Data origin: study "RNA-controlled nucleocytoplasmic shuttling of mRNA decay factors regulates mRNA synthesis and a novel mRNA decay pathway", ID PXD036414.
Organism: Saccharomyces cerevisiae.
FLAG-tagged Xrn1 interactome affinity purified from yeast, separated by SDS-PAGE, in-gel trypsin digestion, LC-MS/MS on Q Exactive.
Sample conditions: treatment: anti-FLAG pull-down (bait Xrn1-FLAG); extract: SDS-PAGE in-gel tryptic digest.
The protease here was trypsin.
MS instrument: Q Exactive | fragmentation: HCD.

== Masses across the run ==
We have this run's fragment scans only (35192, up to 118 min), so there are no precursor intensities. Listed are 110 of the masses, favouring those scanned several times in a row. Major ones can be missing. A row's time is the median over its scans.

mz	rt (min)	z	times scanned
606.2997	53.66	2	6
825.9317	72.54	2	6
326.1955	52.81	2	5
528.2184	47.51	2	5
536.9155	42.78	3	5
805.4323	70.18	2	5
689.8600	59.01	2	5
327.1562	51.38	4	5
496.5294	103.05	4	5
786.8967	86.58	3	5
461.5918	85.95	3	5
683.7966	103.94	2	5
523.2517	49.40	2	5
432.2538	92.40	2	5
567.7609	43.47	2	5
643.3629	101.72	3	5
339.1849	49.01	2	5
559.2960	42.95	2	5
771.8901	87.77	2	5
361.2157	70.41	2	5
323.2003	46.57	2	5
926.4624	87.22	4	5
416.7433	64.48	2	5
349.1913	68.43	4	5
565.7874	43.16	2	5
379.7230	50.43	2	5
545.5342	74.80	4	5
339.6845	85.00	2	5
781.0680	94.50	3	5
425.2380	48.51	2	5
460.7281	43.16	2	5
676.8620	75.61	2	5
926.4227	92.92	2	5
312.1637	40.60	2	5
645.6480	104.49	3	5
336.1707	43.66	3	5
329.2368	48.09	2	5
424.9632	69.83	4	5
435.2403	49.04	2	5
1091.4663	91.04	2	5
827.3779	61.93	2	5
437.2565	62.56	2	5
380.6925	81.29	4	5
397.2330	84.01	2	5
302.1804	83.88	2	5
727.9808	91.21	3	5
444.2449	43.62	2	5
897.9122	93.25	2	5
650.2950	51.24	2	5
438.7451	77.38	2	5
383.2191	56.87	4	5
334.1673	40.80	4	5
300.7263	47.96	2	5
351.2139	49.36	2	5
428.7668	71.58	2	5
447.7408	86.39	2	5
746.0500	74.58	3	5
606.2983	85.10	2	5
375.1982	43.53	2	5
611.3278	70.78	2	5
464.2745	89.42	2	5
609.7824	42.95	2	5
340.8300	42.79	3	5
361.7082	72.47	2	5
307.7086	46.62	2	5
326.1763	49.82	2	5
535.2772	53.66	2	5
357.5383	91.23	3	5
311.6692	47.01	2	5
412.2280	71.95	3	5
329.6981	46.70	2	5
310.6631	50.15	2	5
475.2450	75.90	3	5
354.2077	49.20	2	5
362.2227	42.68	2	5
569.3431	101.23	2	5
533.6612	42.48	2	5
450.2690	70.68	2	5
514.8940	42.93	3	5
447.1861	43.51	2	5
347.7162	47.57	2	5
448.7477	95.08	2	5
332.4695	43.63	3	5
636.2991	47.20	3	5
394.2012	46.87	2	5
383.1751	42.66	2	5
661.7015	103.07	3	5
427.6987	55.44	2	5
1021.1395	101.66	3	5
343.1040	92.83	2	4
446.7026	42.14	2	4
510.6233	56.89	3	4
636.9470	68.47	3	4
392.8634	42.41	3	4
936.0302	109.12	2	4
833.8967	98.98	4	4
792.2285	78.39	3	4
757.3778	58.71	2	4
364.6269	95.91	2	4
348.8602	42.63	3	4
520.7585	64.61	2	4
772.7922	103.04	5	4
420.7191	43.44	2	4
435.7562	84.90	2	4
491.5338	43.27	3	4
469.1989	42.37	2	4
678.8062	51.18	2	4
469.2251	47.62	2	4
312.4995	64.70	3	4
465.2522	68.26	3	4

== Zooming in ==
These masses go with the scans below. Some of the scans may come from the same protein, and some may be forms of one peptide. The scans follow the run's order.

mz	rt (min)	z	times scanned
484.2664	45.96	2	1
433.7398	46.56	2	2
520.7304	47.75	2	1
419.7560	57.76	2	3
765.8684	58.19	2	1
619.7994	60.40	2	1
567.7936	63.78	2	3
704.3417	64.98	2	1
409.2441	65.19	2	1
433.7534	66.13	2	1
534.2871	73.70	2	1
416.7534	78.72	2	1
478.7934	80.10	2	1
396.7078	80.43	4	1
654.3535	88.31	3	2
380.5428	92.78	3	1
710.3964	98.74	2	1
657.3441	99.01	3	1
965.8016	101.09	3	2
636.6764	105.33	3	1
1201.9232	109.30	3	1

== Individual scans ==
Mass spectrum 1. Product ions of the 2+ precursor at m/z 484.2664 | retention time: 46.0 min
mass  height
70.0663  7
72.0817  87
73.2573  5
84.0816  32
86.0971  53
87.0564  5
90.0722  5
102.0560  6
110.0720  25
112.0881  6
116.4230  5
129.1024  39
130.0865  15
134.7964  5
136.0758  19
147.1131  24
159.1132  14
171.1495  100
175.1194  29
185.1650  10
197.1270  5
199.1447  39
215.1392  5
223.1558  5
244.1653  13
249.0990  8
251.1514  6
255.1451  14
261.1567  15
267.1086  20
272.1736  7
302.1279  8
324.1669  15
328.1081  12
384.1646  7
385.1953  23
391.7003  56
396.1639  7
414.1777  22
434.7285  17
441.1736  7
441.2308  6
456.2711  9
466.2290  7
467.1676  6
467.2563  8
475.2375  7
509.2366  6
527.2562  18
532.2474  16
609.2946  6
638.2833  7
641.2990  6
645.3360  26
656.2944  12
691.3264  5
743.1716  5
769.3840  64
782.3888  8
Top candidate: VVLEHENK - confident, 99%
Source protein: Ribosome quality control complex subunit 2 (RQC2, Q12532)
Peak labels:
| m/z | ion |
|---|---|
| 147.1131 | y1 +K |
| 261.1567 | y2 +N |
| 527.2562 | y4 +HE |
| 656.2944 | y5 +E |
| 769.3840 | y6 +L |
| 385.1953 | y6(2+) |
| 434.7285 | y7(2+) +V |
| 199.1447 | b2 +VV |
| 129.1024 | y1-H2O |
| 130.0865 | y1-NH3 |
| 638.2833 | y5-H2O |
| 171.1495 | a2 |
| 249.0990 | int EH-H2O |
| 267.1086 | int EH |
| 509.2366 | int LEHE |
| 72.0817 | V immonium |
| 84.0816 | K-NH3 immonium |
| 86.0971 | L/I immonium |
| 87.0564 | N immonium |
| 102.0560 | E immonium |
| 110.0720 | H immonium |
Likely also present: SVHLQNDR/2 at m/z 484.75, with y1 175.1194, b3 324.1669, y4 532.2474, y5 645.3360, y6 782.3888

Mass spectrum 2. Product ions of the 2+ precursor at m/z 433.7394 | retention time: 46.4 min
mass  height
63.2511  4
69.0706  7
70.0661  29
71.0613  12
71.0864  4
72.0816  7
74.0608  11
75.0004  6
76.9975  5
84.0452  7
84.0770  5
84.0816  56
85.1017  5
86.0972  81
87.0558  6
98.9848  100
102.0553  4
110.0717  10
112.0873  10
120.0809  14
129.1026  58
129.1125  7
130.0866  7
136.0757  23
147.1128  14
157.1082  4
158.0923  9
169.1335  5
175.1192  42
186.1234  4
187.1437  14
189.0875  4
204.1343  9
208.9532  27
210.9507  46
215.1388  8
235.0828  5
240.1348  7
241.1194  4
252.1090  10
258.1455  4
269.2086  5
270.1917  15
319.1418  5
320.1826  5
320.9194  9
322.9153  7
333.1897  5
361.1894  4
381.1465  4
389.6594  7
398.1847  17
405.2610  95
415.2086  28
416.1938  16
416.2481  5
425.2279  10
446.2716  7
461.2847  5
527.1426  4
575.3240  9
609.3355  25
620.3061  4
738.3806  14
Top candidate: KEYIASR - confident, 99%
Source protein: Protein SNQ2 (SNQ2, P32568)
Peak labels:
| m/z | ion |
|---|---|
| 175.1192 | y1 +R |
| 333.1897 | y3 +AS |
| 446.2716 | y4 +I |
| 609.3355 | y5 +Y |
| 738.3806 | y6 +E |
| 258.1455 | b2 +KE |
| 157.1082 | y1-H2O |
| 158.0923 | y1-NH3 |
| 240.1348 | b2-H2O |
| 241.1194 | b2-NH3 |
| 425.2279 | parent-NH3(2+) |
| 84.0452 | E-H2O immonium |
| 84.0816 | K-NH3 immonium |
| 86.0972 | L/I immonium |
| 102.0553 | E immonium |
| 112.0873 | R-NH3 immonium |
| 129.1125 | R immonium |
| 136.0757 | Y immonium |

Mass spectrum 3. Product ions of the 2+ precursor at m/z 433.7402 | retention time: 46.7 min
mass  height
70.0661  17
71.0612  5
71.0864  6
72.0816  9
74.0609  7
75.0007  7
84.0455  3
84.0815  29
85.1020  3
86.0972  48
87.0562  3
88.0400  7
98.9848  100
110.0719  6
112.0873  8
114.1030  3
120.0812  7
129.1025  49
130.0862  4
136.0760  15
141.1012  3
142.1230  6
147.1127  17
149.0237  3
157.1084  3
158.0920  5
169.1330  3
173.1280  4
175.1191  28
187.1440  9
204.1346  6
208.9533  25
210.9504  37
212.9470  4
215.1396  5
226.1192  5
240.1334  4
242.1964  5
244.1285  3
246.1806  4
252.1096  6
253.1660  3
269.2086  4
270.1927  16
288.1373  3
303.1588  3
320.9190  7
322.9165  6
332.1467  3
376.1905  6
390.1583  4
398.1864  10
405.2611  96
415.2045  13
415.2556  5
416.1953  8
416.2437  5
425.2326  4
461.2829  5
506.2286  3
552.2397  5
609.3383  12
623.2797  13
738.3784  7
Same precursor as scan 2 and at about the same time. Shared peaks include that scan's y1, y5 and y6.
Top candidate: KEYIASR - probable, 95%
Source protein: Protein SNQ2 (SNQ2, P32568)
Peak labels:
| m/z | ion |
|---|---|
| 175.1191 | y1 +R |
| 609.3383 | y5 |
| 738.3784 | y6 +E |
| 157.1084 | y1-H2O |
| 158.0920 | y1-NH3 |
| 240.1334 | b2-H2O |
| 425.2326 | parent-NH3(2+) |
| 84.0455 | E-H2O immonium |
| 84.0815 | K-NH3 immonium |
| 86.0972 | L/I immonium |
| 112.0873 | R-NH3 immonium |
| 136.0760 | Y immonium |

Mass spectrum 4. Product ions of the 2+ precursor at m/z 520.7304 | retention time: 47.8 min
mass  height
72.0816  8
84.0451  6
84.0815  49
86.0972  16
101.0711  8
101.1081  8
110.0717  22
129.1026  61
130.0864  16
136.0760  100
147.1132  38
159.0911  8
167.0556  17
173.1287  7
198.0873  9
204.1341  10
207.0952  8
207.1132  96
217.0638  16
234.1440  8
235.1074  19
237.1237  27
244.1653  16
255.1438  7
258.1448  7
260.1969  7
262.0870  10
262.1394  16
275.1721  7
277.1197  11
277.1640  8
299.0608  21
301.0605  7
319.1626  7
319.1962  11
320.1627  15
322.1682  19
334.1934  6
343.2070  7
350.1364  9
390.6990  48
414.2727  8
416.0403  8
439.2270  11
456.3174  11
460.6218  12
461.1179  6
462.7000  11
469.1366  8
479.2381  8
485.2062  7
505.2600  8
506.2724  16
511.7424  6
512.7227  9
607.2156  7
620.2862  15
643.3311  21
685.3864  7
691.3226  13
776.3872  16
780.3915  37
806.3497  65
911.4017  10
Top candidate: AYN(+0.98)ADADTAK - confident, 99%
Source protein: Nucleolar protein 58 (NOP58, Q12499)
Peak labels:
| m/z | ion |
|---|---|
| 147.1132 | y1 +K |
| 319.1962 | y3 +TA |
| 505.2600 | y5 +AD |
| 620.2862 | y6 +D |
| 691.3226 | y7 +A |
| 806.3497 | y8 +N(+0.98) |
| 485.2062 | y9(2+) +Y |
| 235.1074 | b2 +AY |
| 350.1364 | b3 +N(+0.98) |
| 129.1026 | y1-H2O |
| 130.0864 | y1-NH3 |
| 207.1132 | a2 |
| 84.0815 | K-NH3 immonium |
| 101.1081 | K immonium |
| 136.0760 | Y immonium |

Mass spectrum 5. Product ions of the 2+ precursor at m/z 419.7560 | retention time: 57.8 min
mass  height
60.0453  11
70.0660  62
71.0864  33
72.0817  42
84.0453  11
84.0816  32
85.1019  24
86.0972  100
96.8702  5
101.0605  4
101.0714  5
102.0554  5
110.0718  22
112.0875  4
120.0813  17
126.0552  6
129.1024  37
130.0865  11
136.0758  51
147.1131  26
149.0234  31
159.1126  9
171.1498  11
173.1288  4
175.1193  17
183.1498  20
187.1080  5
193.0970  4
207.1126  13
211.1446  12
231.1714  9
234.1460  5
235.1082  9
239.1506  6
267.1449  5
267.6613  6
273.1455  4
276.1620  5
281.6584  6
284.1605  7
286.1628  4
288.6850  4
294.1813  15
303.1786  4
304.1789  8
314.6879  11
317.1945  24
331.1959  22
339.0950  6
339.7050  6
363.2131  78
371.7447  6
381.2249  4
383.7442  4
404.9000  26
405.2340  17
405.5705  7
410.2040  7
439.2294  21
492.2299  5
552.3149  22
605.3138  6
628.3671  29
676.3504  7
Top candidate: IPPTVPSK - probable, 95%
Source protein: Cargo-transport protein YPP1 (YPP1, P46951)
Peak labels:
| m/z | ion |
|---|---|
| 147.1131 | y1 +K |
| 234.1460 | y2 +S |
| 331.1959 | y3 +P |
| 628.3671 | y6 +PTV |
| 314.6879 | y6(2+) |
| 363.2131 | y7(2+) +P |
| 211.1446 | b2 +IP |
| 129.1024 | y1-H2O |
| 130.0865 | y1-NH3 |
| 183.1498 | a2 |
| 284.1605 | int VPS |
| 60.0453 | S immonium |
| 70.0660 | P immonium |
| 72.0817 | V immonium |
| 84.0816 | K-NH3 immonium |
| 86.0972 | L/I immonium |

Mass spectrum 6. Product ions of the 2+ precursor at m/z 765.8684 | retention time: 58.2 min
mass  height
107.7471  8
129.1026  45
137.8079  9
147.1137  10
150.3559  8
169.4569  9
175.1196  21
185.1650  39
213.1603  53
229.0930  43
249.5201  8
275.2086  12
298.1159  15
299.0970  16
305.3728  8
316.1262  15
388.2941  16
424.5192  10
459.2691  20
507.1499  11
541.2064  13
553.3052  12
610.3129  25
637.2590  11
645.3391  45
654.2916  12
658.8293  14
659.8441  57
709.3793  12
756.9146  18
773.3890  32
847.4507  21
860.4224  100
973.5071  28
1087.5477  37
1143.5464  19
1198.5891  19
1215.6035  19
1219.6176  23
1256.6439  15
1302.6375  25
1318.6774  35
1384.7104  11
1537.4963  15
Top candidate: NNSQNLSQGEGNIR - confident, 99%
Source protein: DNA replication licensing factor MCM4 (MCM4, P30665)
Peak labels:
| m/z | ion |
|---|---|
| 175.1196 | y1 +R |
| 459.2691 | y4 +GNI |
| 645.3391 | y6 +GE |
| 773.3890 | y7 +Q |
| 860.4224 | y8 +S |
| 973.5071 | y9 +L |
| 1087.5477 | y10 +N |
| 1215.6035 | y11 +Q |
| 1302.6375 | y12 +S |
| 229.0930 | b2 +NN |
| 316.1262 | b3 +S |
| 1198.5891 | y11-NH3 |
| 298.1159 | b3-H2O |
| 299.0970 | b3-NH3 |
| 541.2064 | b5-NH3 |
| 654.2916 | b6-NH3 |

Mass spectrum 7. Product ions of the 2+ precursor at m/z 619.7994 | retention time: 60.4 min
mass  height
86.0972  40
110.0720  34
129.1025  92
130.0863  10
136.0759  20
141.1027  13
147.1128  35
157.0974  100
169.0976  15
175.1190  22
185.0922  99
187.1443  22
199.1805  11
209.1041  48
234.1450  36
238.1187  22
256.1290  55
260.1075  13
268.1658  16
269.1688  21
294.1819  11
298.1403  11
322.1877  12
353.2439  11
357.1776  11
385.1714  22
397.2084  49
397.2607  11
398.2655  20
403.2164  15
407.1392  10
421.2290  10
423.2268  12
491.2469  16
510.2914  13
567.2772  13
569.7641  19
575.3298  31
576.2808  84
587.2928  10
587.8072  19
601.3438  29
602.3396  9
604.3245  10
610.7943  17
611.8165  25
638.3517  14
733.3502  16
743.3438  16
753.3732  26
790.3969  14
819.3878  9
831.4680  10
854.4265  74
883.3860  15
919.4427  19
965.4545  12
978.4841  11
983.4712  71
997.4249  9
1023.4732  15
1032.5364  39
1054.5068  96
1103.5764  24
Top candidate: SPAETDQIYSK - confident, 99%
Source protein: Ribosome quality control complex subunit 2 (RQC2, Q12532)
Peak labels:
| m/z | ion |
|---|---|
| 147.1128 | y1 +K |
| 234.1450 | y2 +S |
| 397.2084 | y3 +Y |
| 510.2914 | y4 +I |
| 638.3517 | y5 +Q |
| 753.3732 | y6 +D |
| 854.4265 | y7 +T |
| 983.4712 | y8 +E |
| 1054.5068 | y9 +A |
| 576.2808 | y10(2+) +P |
| 185.0922 | b2 +SP |
| 256.1290 | b3 +A |
| 385.1714 | b4 +E |
| 129.1025 | y1-H2O |
| 130.0863 | y1-NH3 |
| 965.4545 | y8-H2O |
| 567.2772 | y10-H2O(2+) |
| 238.1187 | b3-H2O |
| 157.0974 | a2 |
| 357.1776 | a4 |
| 610.7943 | parent-H2O(2+) |
| 141.1027 | int PA-CO |
| 169.0976 | int PA |
| 298.1403 | int PAE |
| 86.0972 | L/I immonium |
| 136.0759 | Y immonium |

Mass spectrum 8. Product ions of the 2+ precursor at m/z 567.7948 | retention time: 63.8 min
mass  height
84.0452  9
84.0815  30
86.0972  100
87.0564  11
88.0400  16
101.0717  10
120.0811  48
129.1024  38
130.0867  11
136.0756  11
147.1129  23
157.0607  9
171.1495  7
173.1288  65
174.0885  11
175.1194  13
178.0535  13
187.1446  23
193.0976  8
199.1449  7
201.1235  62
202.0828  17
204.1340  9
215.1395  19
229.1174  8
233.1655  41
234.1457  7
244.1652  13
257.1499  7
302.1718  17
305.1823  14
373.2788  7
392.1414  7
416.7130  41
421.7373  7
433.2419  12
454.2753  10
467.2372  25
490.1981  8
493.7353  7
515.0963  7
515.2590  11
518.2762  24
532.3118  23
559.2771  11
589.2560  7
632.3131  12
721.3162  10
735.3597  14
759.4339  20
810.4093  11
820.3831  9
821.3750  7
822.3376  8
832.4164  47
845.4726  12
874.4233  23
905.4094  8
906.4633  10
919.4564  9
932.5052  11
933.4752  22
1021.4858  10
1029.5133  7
Top candidate: IDM(+15.99)NLVQTGK - confident, 99%
Source protein: DNA replication licensing factor MCM4 (MCM4, P30665)
Peak labels:
| m/z | ion |
|---|---|
| 147.1129 | y1 +K |
| 204.1340 | y2 +G |
| 305.1823 | y3 +T |
| 433.2419 | y4 +Q |
| 532.3118 | y5 +V |
| 759.4339 | y7 +NL |
| 906.4633 | y8 +M(+15.99) |
| 1021.4858 | y9 +D |
| 229.1174 | b2 +ID |
| 490.1981 | b4 +M(+15.99)N |
| 129.1024 | y1-H2O |
| 130.0867 | y1-NH3 |
| 201.1235 | a2 |
| 559.2771 | parent-NH3(2+) |
| 84.0452 | Q-NH3 immonium |
| 84.0815 | K-NH3 immonium |
| 86.0972 | L/I immonium |
| 87.0564 | N immonium |
| 88.0400 | D immonium |
| 101.0717 | Q immonium |

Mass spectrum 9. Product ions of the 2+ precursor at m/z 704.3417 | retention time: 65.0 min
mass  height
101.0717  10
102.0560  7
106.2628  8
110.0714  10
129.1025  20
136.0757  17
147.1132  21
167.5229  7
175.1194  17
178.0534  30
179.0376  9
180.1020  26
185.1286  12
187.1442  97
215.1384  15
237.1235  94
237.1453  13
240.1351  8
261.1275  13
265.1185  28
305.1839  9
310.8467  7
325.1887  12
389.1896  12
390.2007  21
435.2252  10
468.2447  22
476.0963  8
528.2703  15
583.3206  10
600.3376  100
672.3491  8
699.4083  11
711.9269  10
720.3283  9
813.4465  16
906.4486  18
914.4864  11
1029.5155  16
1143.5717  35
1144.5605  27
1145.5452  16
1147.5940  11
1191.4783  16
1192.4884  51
Top candidate: TYNDTNVPINEK - confident, 99%
Source protein: Glutamate--cysteine ligase (GSH1, P32477)
Peak labels:
| m/z | ion |
|---|---|
| 147.1132 | y1 +K |
| 390.2007 | y3 +NE |
| 600.3376 | y5 +PI |
| 699.4083 | y6 +V |
| 813.4465 | y7 +N |
| 914.4864 | y8 +T |
| 1029.5155 | y9 +D |
| 1143.5717 | y10 +N |
| 265.1185 | b2 +TY |
| 129.1025 | y1-H2O |
| 237.1235 | a2 |
| 325.1887 | int PIN |
| 102.0560 | E immonium |
| 136.0757 | Y immonium |

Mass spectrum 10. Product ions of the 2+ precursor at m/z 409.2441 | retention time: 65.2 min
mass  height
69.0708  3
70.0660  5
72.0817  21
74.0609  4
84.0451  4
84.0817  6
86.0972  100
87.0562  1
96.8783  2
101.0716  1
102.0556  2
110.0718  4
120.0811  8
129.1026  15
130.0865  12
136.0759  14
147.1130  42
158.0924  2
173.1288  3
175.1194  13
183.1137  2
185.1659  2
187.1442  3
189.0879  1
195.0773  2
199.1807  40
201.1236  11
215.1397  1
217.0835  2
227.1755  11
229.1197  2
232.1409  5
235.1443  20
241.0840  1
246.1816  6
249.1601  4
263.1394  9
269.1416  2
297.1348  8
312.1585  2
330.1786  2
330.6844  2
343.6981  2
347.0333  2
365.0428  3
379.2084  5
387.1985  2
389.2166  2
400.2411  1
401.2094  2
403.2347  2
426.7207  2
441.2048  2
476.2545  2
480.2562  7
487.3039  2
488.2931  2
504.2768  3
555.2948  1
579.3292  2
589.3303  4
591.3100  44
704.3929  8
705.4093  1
Top candidate: ILSTLDR - confident, 98%
Source protein: 26S proteasome regulatory subunit 6B homolog (RPT3, P33298)
Peak labels:
| m/z | ion |
|---|---|
| 175.1194 | y1 +R |
| 403.2347 | y3 +LD |
| 504.2768 | y4 +T |
| 591.3100 | y5 +S |
| 704.3929 | y6 +L |
| 227.1755 | b2 +IL |
| 158.0924 | y1-NH3 |
| 343.6981 | y6-H2O(2+) |
| 199.1807 | a2 |
| 400.2411 | parent-H2O(2+) |
| 173.1288 | int LS-CO |
| 183.1137 | int LS-H2O |
| 187.1442 | int TL-CO |
| 189.0879 | int ST |
| 201.1236 | int LS |
| 215.1397 | int TL |
| 229.1197 | int LD |
| 74.0609 | T immonium |
| 86.0972 | L/I immonium |

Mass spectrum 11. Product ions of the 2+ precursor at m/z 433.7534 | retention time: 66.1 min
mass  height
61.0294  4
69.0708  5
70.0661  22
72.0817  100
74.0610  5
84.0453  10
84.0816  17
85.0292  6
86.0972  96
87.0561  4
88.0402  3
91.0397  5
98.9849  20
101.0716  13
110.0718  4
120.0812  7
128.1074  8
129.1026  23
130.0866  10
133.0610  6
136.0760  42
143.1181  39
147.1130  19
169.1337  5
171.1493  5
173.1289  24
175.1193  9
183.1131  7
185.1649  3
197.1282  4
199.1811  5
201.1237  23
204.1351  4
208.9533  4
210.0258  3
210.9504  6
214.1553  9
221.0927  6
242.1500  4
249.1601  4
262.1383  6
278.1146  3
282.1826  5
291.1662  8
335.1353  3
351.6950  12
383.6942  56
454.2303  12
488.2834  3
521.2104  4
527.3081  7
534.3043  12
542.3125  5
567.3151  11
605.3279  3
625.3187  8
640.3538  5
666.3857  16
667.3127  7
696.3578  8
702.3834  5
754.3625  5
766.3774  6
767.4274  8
Top candidate: VTVLYSGK - confident, 99%
Source protein: Protein SNQ2 (SNQ2, P32568)
Peak labels:
| m/z | ion |
|---|---|
| 147.1130 | y1 +K |
| 204.1351 | y2 +G |
| 291.1662 | y3 +S |
| 454.2303 | y4 +Y |
| 567.3151 | y5 +L |
| 666.3857 | y6 +V |
| 767.4274 | y7 +T |
| 201.1237 | b2 +VT |
| 129.1026 | y1-H2O |
| 130.0866 | y1-NH3 |
| 183.1131 | b2-H2O |
| 282.1826 | b3-H2O |
| 702.3834 | b7-H2O |
| 173.1289 | a2 |
| 72.0817 | V immonium |
| 74.0610 | T immonium |
| 84.0816 | K-NH3 immonium |
| 86.0972 | L/I immonium |
| 136.0760 | Y immonium |

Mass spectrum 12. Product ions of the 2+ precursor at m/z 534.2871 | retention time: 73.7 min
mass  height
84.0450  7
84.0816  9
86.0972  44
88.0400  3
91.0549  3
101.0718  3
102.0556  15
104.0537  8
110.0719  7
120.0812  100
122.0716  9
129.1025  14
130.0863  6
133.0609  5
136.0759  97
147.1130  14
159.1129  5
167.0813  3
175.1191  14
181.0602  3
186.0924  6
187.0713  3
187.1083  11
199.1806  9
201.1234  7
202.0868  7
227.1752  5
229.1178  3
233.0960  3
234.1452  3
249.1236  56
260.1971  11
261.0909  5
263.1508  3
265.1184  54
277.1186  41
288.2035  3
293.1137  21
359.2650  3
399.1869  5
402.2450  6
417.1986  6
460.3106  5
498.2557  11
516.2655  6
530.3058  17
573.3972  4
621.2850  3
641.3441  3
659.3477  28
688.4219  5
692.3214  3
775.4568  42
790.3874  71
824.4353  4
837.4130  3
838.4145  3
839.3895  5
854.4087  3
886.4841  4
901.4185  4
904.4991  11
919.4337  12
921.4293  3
Top candidate: YESDITVIK - confident, 99%
Source protein: Ribosome quality control complex subunit 2 (RQC2, Q12532)
Peak labels:
| m/z | ion |
|---|---|
| 147.1130 | y1 +K |
| 260.1971 | y2 +I |
| 359.2650 | y3 +V |
| 460.3106 | y4 +T |
| 573.3972 | y5 +I |
| 688.4219 | y6 +D |
| 775.4568 | y7 +S |
| 904.4991 | y8 +E |
| 293.1137 | b2 +YE |
| 129.1025 | y1-H2O |
| 130.0863 | y1-NH3 |
| 886.4841 | y8-H2O |
| 265.1184 | a2 |
| 417.1986 | int SDIT |
| 84.0450 | E-H2O immonium |
| 84.0816 | K-NH3 immonium |
| 86.0972 | L/I immonium |
| 88.0400 | D immonium |
| 102.0556 | E immonium |
| 136.0759 | Y immonium |
Likely also present: FEMEQNLR/2 at m/z 533.75, with y1 175.1191, b2 277.1186, y2 288.2035, y3 402.2450, y4 530.3058, y5 659.3477, y6 790.3874, y7 919.4337

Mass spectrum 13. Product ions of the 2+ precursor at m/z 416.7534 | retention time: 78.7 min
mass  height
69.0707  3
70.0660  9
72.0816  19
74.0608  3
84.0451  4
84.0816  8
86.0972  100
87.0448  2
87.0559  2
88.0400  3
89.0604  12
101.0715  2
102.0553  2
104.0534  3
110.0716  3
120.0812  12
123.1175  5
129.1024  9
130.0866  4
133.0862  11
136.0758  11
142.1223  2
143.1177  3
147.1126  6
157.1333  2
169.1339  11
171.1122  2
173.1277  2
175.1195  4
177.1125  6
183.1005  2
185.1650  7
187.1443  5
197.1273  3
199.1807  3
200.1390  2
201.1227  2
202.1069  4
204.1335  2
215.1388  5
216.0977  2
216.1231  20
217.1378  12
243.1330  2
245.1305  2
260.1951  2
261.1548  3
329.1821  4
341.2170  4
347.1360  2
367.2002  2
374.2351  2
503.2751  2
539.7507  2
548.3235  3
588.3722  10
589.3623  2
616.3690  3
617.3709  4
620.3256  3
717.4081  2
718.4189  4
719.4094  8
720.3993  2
Top candidate: IMTNLLK - probable, 90%
Source protein: Protein SNQ2 (SNQ2, P32568)
Peak labels:
| m/z | ion |
|---|---|
| 147.1126 | y1 +K |
| 260.1951 | y2 +L |
| 588.3722 | y5 +TNL |
| 719.4094 | y6 +M |
| 245.1305 | b2 +IM |
| 129.1024 | y1-H2O |
| 130.0866 | y1-NH3 |
| 217.1378 | a2 |
| 329.1821 | int TNL |
| 341.2170 | int NLL |
| 347.1360 | int MTN |
| 74.0608 | T immonium |
| 84.0816 | K-NH3 immonium |
| 86.0972 | L/I immonium |
| 87.0559 | N immonium |
| 104.0534 | M immonium |

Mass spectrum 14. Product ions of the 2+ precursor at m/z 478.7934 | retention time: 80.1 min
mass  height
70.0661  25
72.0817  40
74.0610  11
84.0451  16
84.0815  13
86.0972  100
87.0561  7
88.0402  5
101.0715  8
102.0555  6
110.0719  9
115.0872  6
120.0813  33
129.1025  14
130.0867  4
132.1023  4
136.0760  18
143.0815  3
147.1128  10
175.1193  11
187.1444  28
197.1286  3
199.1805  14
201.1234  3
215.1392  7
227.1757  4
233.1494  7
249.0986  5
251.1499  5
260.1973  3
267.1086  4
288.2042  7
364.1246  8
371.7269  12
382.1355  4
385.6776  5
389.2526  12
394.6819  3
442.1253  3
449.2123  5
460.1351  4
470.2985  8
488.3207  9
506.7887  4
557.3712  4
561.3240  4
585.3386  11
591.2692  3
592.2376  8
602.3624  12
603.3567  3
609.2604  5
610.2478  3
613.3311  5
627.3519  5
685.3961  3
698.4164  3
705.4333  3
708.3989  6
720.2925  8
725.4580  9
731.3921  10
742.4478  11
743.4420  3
Top candidate: TIPNITIGK - likely, 80%; else something else - unlikely, 20%
Source protein: Uridine kinase (URK1, P27515), if the peptide is right
Peak labels:
| m/z | ion |
|---|---|
| 147.1128 | y1 +K |
| 742.4478 | y7 |
| 371.7269 | y7(2+) |
| 215.1392 | b2 +TI |
| 129.1025 | y1-H2O |
| 130.0867 | y1-NH3 |
| 201.1234 | y4-NH3(2+) |
| 197.1286 | b2-H2O |
| 74.0610 | a1 |
| 187.1444 | a2 |
| 70.0661 | P immonium |
| 84.0815 | K-NH3 immonium |
| 86.0972 | L/I immonium |
| 87.0561 | N immonium |

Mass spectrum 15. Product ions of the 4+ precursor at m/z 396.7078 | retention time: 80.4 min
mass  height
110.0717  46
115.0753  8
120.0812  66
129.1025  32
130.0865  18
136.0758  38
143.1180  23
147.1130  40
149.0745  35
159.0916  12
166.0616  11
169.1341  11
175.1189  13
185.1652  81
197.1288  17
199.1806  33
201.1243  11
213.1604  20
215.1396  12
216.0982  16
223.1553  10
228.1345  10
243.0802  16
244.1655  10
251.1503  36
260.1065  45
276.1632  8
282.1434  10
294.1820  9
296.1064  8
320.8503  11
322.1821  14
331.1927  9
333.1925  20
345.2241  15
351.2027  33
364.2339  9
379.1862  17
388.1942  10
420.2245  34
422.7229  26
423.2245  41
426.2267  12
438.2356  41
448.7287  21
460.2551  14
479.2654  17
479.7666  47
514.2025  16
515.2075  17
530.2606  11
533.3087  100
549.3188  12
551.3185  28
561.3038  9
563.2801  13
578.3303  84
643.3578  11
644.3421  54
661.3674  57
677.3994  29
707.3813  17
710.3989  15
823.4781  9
Top candidate: TNIPVYSFVHHNR - confident, 99%
Source protein: Uridine kinase (URK1, P27515)
Peak labels:
| m/z | ion |
|---|---|
| 175.1189 | y1 +R |
| 563.2801 | y4 +HHN |
| 282.1434 | y4(2+) |
| 448.7287 | y7(2+) +SFV |
| 530.2606 | y8(2+) +Y |
| 216.0982 | b2 +TN |
| 110.0717 | H immonium |
| 120.0812 | F immonium |
| 136.0758 | Y immonium |

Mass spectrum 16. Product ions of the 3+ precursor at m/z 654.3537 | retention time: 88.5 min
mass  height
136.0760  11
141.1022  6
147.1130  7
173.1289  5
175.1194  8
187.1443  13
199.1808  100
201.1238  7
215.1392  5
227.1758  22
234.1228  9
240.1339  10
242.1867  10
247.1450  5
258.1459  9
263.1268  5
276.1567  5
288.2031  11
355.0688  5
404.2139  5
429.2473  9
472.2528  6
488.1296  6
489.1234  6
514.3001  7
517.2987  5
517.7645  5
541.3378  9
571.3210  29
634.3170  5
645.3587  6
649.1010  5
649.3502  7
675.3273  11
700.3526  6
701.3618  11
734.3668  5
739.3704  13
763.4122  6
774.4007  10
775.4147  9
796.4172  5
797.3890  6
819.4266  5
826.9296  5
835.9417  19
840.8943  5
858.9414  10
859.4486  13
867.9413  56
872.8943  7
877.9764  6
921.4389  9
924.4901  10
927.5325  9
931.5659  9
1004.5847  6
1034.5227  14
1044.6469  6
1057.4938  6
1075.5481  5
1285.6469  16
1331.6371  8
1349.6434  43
Top candidate: unknown

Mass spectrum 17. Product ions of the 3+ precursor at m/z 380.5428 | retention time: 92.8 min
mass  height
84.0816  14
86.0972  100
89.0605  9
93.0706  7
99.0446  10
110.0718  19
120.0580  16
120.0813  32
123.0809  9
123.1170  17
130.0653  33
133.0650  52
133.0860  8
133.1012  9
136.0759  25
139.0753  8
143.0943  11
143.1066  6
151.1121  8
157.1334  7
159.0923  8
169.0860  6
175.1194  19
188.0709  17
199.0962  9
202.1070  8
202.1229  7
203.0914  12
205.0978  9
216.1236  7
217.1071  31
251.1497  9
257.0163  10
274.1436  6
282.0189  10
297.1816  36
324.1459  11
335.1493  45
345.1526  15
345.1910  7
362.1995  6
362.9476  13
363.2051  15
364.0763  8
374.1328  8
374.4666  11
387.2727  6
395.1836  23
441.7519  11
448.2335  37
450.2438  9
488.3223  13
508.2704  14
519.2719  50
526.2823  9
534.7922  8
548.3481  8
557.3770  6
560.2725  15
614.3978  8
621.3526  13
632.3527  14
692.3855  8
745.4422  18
Top candidate: AWHLLALC(+57.02)R - confident, 99%
Source protein: Cargo-transport protein YPP1 (YPP1, P46951)
Peak labels:
| m/z | ion |
|---|---|
| 175.1194 | y1 +R |
| 335.1493 | y2 +C(+57.02) |
| 448.2335 | y3 +L |
| 519.2719 | y4 +A |
| 632.3527 | y5 +L |
| 745.4422 | y6 +L |
| 441.7519 | y7(2+) +H |
| 534.7922 | y8(2+) +W |
| 395.1836 | b3 +AWH |
| 508.2704 | b4 +L |
| 621.3526 | b5 +L |
| 692.3855 | b6 +A |
| 526.2823 | y8-NH3(2+) |
| 86.0972 | L/I immonium |
| 110.0718 | H immonium |
| 159.0923 | W immonium |

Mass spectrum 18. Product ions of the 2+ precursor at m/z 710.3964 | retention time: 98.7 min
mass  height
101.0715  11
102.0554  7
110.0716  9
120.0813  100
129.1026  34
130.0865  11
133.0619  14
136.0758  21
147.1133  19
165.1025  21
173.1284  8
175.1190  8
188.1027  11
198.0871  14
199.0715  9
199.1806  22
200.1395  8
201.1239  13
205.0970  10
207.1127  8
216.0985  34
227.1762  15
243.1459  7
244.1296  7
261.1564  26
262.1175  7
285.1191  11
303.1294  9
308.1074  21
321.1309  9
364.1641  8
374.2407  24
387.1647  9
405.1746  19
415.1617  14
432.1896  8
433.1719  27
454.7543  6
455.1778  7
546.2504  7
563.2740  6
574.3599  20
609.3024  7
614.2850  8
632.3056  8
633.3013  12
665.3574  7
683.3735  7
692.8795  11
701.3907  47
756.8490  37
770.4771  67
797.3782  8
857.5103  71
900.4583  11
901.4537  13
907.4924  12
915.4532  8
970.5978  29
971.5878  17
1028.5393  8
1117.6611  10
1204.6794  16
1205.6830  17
Top candidate: QSSFLSPVSILNK - confident, 99%
Source protein: Protein SNQ2 (SNQ2, P32568)
Peak labels:
| m/z | ion |
|---|---|
| 147.1133 | y1 +K |
| 261.1564 | y2 +N |
| 374.2407 | y3 +L |
| 574.3599 | y5 +SI |
| 770.4771 | y7 +PV |
| 857.5103 | y8 +S |
| 970.5978 | y9 +L |
| 1117.6611 | y10 +F |
| 1204.6794 | y11 +S |
| 216.0985 | b2 +QS |
| 303.1294 | b3 +S |
| 129.1026 | y1-H2O |
| 130.0865 | y1-NH3 |
| 243.1459 | y2-H2O |
| 244.1296 | y2-NH3 |
| 198.0871 | b2-H2O |
| 199.0715 | b2-NH3 |
| 285.1191 | b3-H2O |
| 432.1896 | b4-H2O |
| 433.1719 | b4-NH3 |
| 546.2504 | b5-NH3 |
| 632.3056 | b6-H2O |
| 915.4532 | b9-H2O |
| 1028.5393 | b10-H2O |
| 101.0715 | a1 |
| 188.1027 | a2 |
| 701.3907 | parent-H2O(2+) |
| 173.1284 | int LS-CO |
| 199.1806 | int IL-CO |
| 201.1239 | int LS |
| 227.1762 | int IL |
| 120.0813 | F immonium |
| 1205.6830 | y11 M+1 |

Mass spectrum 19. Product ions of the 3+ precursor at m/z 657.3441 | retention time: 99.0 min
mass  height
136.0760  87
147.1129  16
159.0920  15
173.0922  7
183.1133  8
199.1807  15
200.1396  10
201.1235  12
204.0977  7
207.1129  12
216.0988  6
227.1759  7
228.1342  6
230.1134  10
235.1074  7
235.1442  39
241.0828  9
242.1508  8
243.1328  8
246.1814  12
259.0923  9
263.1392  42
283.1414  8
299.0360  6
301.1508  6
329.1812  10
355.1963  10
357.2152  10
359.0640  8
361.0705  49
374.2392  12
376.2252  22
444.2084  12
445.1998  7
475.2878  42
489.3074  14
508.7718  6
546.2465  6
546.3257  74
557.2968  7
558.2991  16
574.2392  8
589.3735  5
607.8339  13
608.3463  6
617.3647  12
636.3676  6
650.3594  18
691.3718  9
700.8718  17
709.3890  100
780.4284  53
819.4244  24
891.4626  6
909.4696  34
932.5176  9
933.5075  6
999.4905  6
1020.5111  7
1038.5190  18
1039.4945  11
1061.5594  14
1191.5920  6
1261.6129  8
Top candidate: YVILQSDLEEAYATQVK - confident, 99%
Source protein: 26S proteasome regulatory subunit 6B homolog (RPT3, P33298)
Peak labels:
| m/z | ion |
|---|---|
| 147.1129 | y1 +K |
| 246.1814 | y2 +V |
| 374.2392 | y3 +Q |
| 475.2878 | y4 +T |
| 546.3257 | y5 +A |
| 709.3890 | y6 +Y |
| 355.1963 | y6(2+) |
| 780.4284 | y7 +A |
| 909.4696 | y8 +E |
| 1038.5190 | y9 +E |
| 263.1392 | b2 +YV |
| 376.2252 | b3 +I |
| 489.3074 | b4 +L |
| 617.3647 | b5 +Q |
| 819.4244 | b7 +SD |
| 932.5176 | b8 +L |
| 1061.5594 | b9 +E |
| 357.2152 | y3-NH3 |
| 691.3718 | y6-H2O |
| 891.4626 | y8-H2O |
| 1020.5111 | y9-H2O |
| 235.1442 | a2 |
| 589.3735 | a5 |
| 173.0922 | int AT |
| 199.1807 | int IL-CO |
| 200.1396 | int QV-CO |
| 207.1129 | int AY-CO |
| 216.0988 | int QS |
| 227.1759 | int IL |
| 228.1342 | int QV |
| 230.1134 | int TQ |
| 235.1074 | int AY |
| 241.0828 | int EE-H2O |
| 242.1508 | int LQ |
| 243.1328 | int LE |
| 259.0923 | int EE |
| 283.1414 | int ATQ-H2O |
| 301.1508 | int ATQ |
| 329.1812 | int LQS |
| 444.2084 | int LQSD |
| 136.0760 | Y immonium |

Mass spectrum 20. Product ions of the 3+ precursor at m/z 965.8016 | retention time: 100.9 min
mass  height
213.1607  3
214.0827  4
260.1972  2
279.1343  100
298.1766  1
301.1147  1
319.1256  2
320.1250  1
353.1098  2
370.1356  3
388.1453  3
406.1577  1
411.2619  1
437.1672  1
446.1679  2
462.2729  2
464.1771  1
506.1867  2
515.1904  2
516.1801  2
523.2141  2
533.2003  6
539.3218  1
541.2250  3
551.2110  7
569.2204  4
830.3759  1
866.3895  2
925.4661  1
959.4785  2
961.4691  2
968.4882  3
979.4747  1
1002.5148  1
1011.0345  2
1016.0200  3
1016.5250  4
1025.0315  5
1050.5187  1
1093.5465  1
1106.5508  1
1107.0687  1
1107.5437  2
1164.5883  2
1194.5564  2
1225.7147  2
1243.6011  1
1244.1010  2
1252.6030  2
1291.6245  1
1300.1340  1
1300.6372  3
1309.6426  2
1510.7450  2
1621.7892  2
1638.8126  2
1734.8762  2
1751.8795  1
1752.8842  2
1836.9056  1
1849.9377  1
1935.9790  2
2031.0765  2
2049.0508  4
Top candidate: not identified

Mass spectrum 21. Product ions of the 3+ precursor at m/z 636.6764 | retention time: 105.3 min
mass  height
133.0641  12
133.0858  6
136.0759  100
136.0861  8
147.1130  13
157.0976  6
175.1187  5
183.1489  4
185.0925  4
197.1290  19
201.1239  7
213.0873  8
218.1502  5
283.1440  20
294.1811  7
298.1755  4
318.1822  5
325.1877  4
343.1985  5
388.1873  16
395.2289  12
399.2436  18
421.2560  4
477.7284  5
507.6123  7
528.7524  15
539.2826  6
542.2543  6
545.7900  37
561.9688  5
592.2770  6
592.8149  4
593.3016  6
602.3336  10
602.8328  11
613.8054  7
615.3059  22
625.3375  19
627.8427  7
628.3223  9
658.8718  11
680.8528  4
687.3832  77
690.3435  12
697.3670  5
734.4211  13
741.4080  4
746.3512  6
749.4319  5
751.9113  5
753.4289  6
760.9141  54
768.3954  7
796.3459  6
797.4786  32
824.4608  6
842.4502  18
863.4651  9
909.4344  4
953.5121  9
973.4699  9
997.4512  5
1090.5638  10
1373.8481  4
Top candidate: (-17.03)-QIYFGLIHEAKPYFAK - confident, 99%
Source protein: Protein SNQ2 (SNQ2, P32568)
Peak labels:
| m/z | ion |
|---|---|
| 147.1130 | y1 +K |
| 218.1502 | y2 +A |
| 625.3375 | y5 +PYF |
| 753.4289 | y6 +K |
| 824.4608 | y7 +A |
| 953.5121 | y8 +E |
| 1090.5638 | y9 +H |
| 545.7900 | y9(2+) |
| 602.3336 | y10(2+) +I |
| 658.8718 | y11(2+) +L |
| 687.3832 | y12(2+) +G |
| 760.9141 | y13(2+) +F |
| 507.6123 | y13(3+) |
| 842.4502 | y14(2+) +Y |
| 561.9688 | y14(3+) |
| 388.1873 | b3 +(-17.03)-QIY |
| 592.2770 | b5 +FG |
| 201.1239 | y2-NH3 |
| 751.9113 | y13-H2O(2+) |
| 197.1290 | a2 |
| 318.1822 | int FGL |
| 421.2560 | int GLIH |
| 136.0759 | Y immonium |
| 602.8328 | y10(2+) M+1 |

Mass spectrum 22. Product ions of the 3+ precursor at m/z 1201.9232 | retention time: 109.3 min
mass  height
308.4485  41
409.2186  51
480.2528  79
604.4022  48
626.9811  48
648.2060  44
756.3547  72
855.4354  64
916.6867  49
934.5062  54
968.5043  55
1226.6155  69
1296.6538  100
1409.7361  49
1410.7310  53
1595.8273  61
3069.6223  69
Top candidate: TAAEVSM(+15.99)GTEITQTDLDNINALAEQIVEFAAYR at M+3 - possible, 55%; else something else - possible, 45%
Source protein: Nucleolar protein 58 (NOP58, Q12499), if the peptide is right
Peak labels:
| m/z | ion |
|---|---|
| 409.2186 | y3 +AYR |
| 480.2528 | y4 +A |
| 756.3547 | y6 +EF |
| 855.4354 | y7 +V |
| 968.5043 | y8 +I |
| 1296.6538 | y11 +AEQ |
| 1409.7361 | y12 +L |
| 1410.7310 | y12 M+1 |

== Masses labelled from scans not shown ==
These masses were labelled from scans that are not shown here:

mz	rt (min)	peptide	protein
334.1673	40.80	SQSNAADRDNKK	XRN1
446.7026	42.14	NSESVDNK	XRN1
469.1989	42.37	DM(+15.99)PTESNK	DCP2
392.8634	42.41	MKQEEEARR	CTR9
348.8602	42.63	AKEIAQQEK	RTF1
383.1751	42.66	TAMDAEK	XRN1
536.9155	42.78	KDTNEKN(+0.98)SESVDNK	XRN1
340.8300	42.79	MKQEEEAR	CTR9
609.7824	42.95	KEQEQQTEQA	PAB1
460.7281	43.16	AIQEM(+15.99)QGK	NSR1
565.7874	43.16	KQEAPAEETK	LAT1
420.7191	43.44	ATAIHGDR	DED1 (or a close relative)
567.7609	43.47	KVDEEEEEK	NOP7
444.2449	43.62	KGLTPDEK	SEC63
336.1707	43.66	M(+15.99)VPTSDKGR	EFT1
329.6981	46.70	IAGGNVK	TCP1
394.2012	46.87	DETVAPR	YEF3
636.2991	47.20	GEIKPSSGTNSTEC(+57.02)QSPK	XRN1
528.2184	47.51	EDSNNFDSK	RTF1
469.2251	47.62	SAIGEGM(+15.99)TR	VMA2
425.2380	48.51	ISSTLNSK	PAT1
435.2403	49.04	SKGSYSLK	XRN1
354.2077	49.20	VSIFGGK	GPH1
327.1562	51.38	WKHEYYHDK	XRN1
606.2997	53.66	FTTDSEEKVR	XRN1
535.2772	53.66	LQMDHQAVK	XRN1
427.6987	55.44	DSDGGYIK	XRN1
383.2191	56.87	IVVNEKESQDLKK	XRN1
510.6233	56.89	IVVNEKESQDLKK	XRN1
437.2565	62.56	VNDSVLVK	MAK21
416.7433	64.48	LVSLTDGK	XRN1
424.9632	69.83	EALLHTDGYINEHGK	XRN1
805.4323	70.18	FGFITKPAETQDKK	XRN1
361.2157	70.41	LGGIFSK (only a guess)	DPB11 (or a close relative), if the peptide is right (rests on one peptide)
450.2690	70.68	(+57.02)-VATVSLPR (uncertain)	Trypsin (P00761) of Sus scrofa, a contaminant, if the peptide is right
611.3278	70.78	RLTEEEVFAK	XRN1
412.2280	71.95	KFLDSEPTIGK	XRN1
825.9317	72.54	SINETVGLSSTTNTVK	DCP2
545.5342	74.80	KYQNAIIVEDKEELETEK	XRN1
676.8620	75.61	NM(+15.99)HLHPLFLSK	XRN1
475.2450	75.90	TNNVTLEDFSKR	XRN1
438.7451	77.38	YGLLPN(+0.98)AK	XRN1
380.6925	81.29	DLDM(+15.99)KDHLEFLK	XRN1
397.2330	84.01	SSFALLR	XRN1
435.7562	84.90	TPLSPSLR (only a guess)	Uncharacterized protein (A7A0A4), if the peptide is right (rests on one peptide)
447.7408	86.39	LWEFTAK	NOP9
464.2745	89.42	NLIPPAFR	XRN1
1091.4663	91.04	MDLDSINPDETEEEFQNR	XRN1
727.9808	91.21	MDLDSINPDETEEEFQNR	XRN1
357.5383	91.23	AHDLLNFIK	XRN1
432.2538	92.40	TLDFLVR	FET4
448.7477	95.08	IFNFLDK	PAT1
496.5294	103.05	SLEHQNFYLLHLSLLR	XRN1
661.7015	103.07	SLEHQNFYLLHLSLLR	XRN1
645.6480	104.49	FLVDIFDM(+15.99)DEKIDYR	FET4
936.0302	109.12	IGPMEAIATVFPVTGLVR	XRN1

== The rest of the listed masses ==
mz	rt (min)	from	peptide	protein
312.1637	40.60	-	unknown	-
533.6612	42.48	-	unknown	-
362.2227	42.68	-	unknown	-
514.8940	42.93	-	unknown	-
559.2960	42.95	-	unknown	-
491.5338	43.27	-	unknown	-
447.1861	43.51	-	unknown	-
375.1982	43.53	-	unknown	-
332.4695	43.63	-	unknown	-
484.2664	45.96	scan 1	VVLEHENK	RQC2
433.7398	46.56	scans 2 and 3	KEYIASR	SNQ2
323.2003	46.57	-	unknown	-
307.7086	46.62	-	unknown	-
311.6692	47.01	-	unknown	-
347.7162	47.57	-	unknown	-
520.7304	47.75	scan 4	AYN(+0.98)ADADTAK	NOP58
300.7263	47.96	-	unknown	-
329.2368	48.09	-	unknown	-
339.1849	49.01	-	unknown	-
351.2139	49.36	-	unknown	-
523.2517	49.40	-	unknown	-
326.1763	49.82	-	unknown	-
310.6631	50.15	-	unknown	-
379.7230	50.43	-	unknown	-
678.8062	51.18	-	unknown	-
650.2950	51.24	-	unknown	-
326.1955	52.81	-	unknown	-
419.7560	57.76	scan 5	IPPTVPSK	YPP1
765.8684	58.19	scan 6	NNSQNLSQGEGNIR	MCM4
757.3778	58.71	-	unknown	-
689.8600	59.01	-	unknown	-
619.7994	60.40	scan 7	SPAETDQIYSK	RQC2
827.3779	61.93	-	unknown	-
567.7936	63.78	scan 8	IDM(+15.99)NLVQTGK	MCM4
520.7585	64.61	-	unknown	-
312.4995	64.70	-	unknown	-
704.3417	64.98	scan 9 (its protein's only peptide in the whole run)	TYNDTNVPINEK	GSH1 (rests on one peptide)
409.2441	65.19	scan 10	ILSTLDR	RPT3
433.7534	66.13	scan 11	VTVLYSGK	SNQ2
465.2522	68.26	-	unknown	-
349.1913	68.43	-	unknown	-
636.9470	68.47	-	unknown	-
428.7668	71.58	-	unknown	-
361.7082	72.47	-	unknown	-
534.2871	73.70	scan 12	YESDITVIK	RQC2
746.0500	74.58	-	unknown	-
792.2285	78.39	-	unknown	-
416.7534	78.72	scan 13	IMTNLLK	SNQ2
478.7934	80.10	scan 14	TIPNITIGK (uncertain)	URK1, if the peptide is right
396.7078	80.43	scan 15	TNIPVYSFVHHNR	URK1
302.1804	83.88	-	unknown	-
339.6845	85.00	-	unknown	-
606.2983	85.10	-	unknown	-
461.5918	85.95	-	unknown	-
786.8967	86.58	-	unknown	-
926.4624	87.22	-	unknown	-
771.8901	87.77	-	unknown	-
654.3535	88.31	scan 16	unknown	-
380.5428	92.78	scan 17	AWHLLALC(+57.02)R	YPP1
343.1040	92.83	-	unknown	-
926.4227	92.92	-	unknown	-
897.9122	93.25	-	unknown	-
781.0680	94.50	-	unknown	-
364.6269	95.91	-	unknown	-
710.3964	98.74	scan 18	QSSFLSPVSILNK	SNQ2
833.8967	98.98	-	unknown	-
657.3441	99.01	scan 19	YVILQSDLEEAYATQVK	RPT3
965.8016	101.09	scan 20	unknown	-
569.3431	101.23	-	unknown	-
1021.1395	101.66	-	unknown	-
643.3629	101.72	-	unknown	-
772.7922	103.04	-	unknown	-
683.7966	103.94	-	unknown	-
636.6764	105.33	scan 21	(-17.03)-QIYFGLIHEAKPYFAK	SNQ2
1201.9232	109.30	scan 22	TAAEVSM(+15.99)GTEITQTDLDNINALAEQIVEFAAYR at M+3 (uncertain)	NOP58, if the peptide is right

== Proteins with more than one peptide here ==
- Scans 1, 7 and 12: 3 peptides of Ribosome quality control complex subunit 2 (RQC2, Q12532). These scans cover residues 137-144, 192-200 and 593-603 of its 1038 residues.
- Scans 2, 3, 11, 13, 18 and 21: 5 peptides of Protein SNQ2 (SNQ2, P32568). These scans cover residues 277-283, 353-359, 380-403 and 1480-1492 of its 1501 residues.
- Scans 5 and 17: 2 peptides of Cargo-transport protein YPP1 (YPP1, P46951). These scans cover residues 8-15 and 528-536 of its 817 residues.
- Scans 6 and 8: 2 peptides of DNA replication licensing factor MCM4 (MCM4, P30665). These scans cover residues 50-63 and 845-854 of its 933 residues.
- Scans 10 and 19: 2 peptides of 26S proteasome regulatory subunit 6B homolog (RPT3, P33298). These scans cover residues 122-128 and 400-416 of its 428 residues.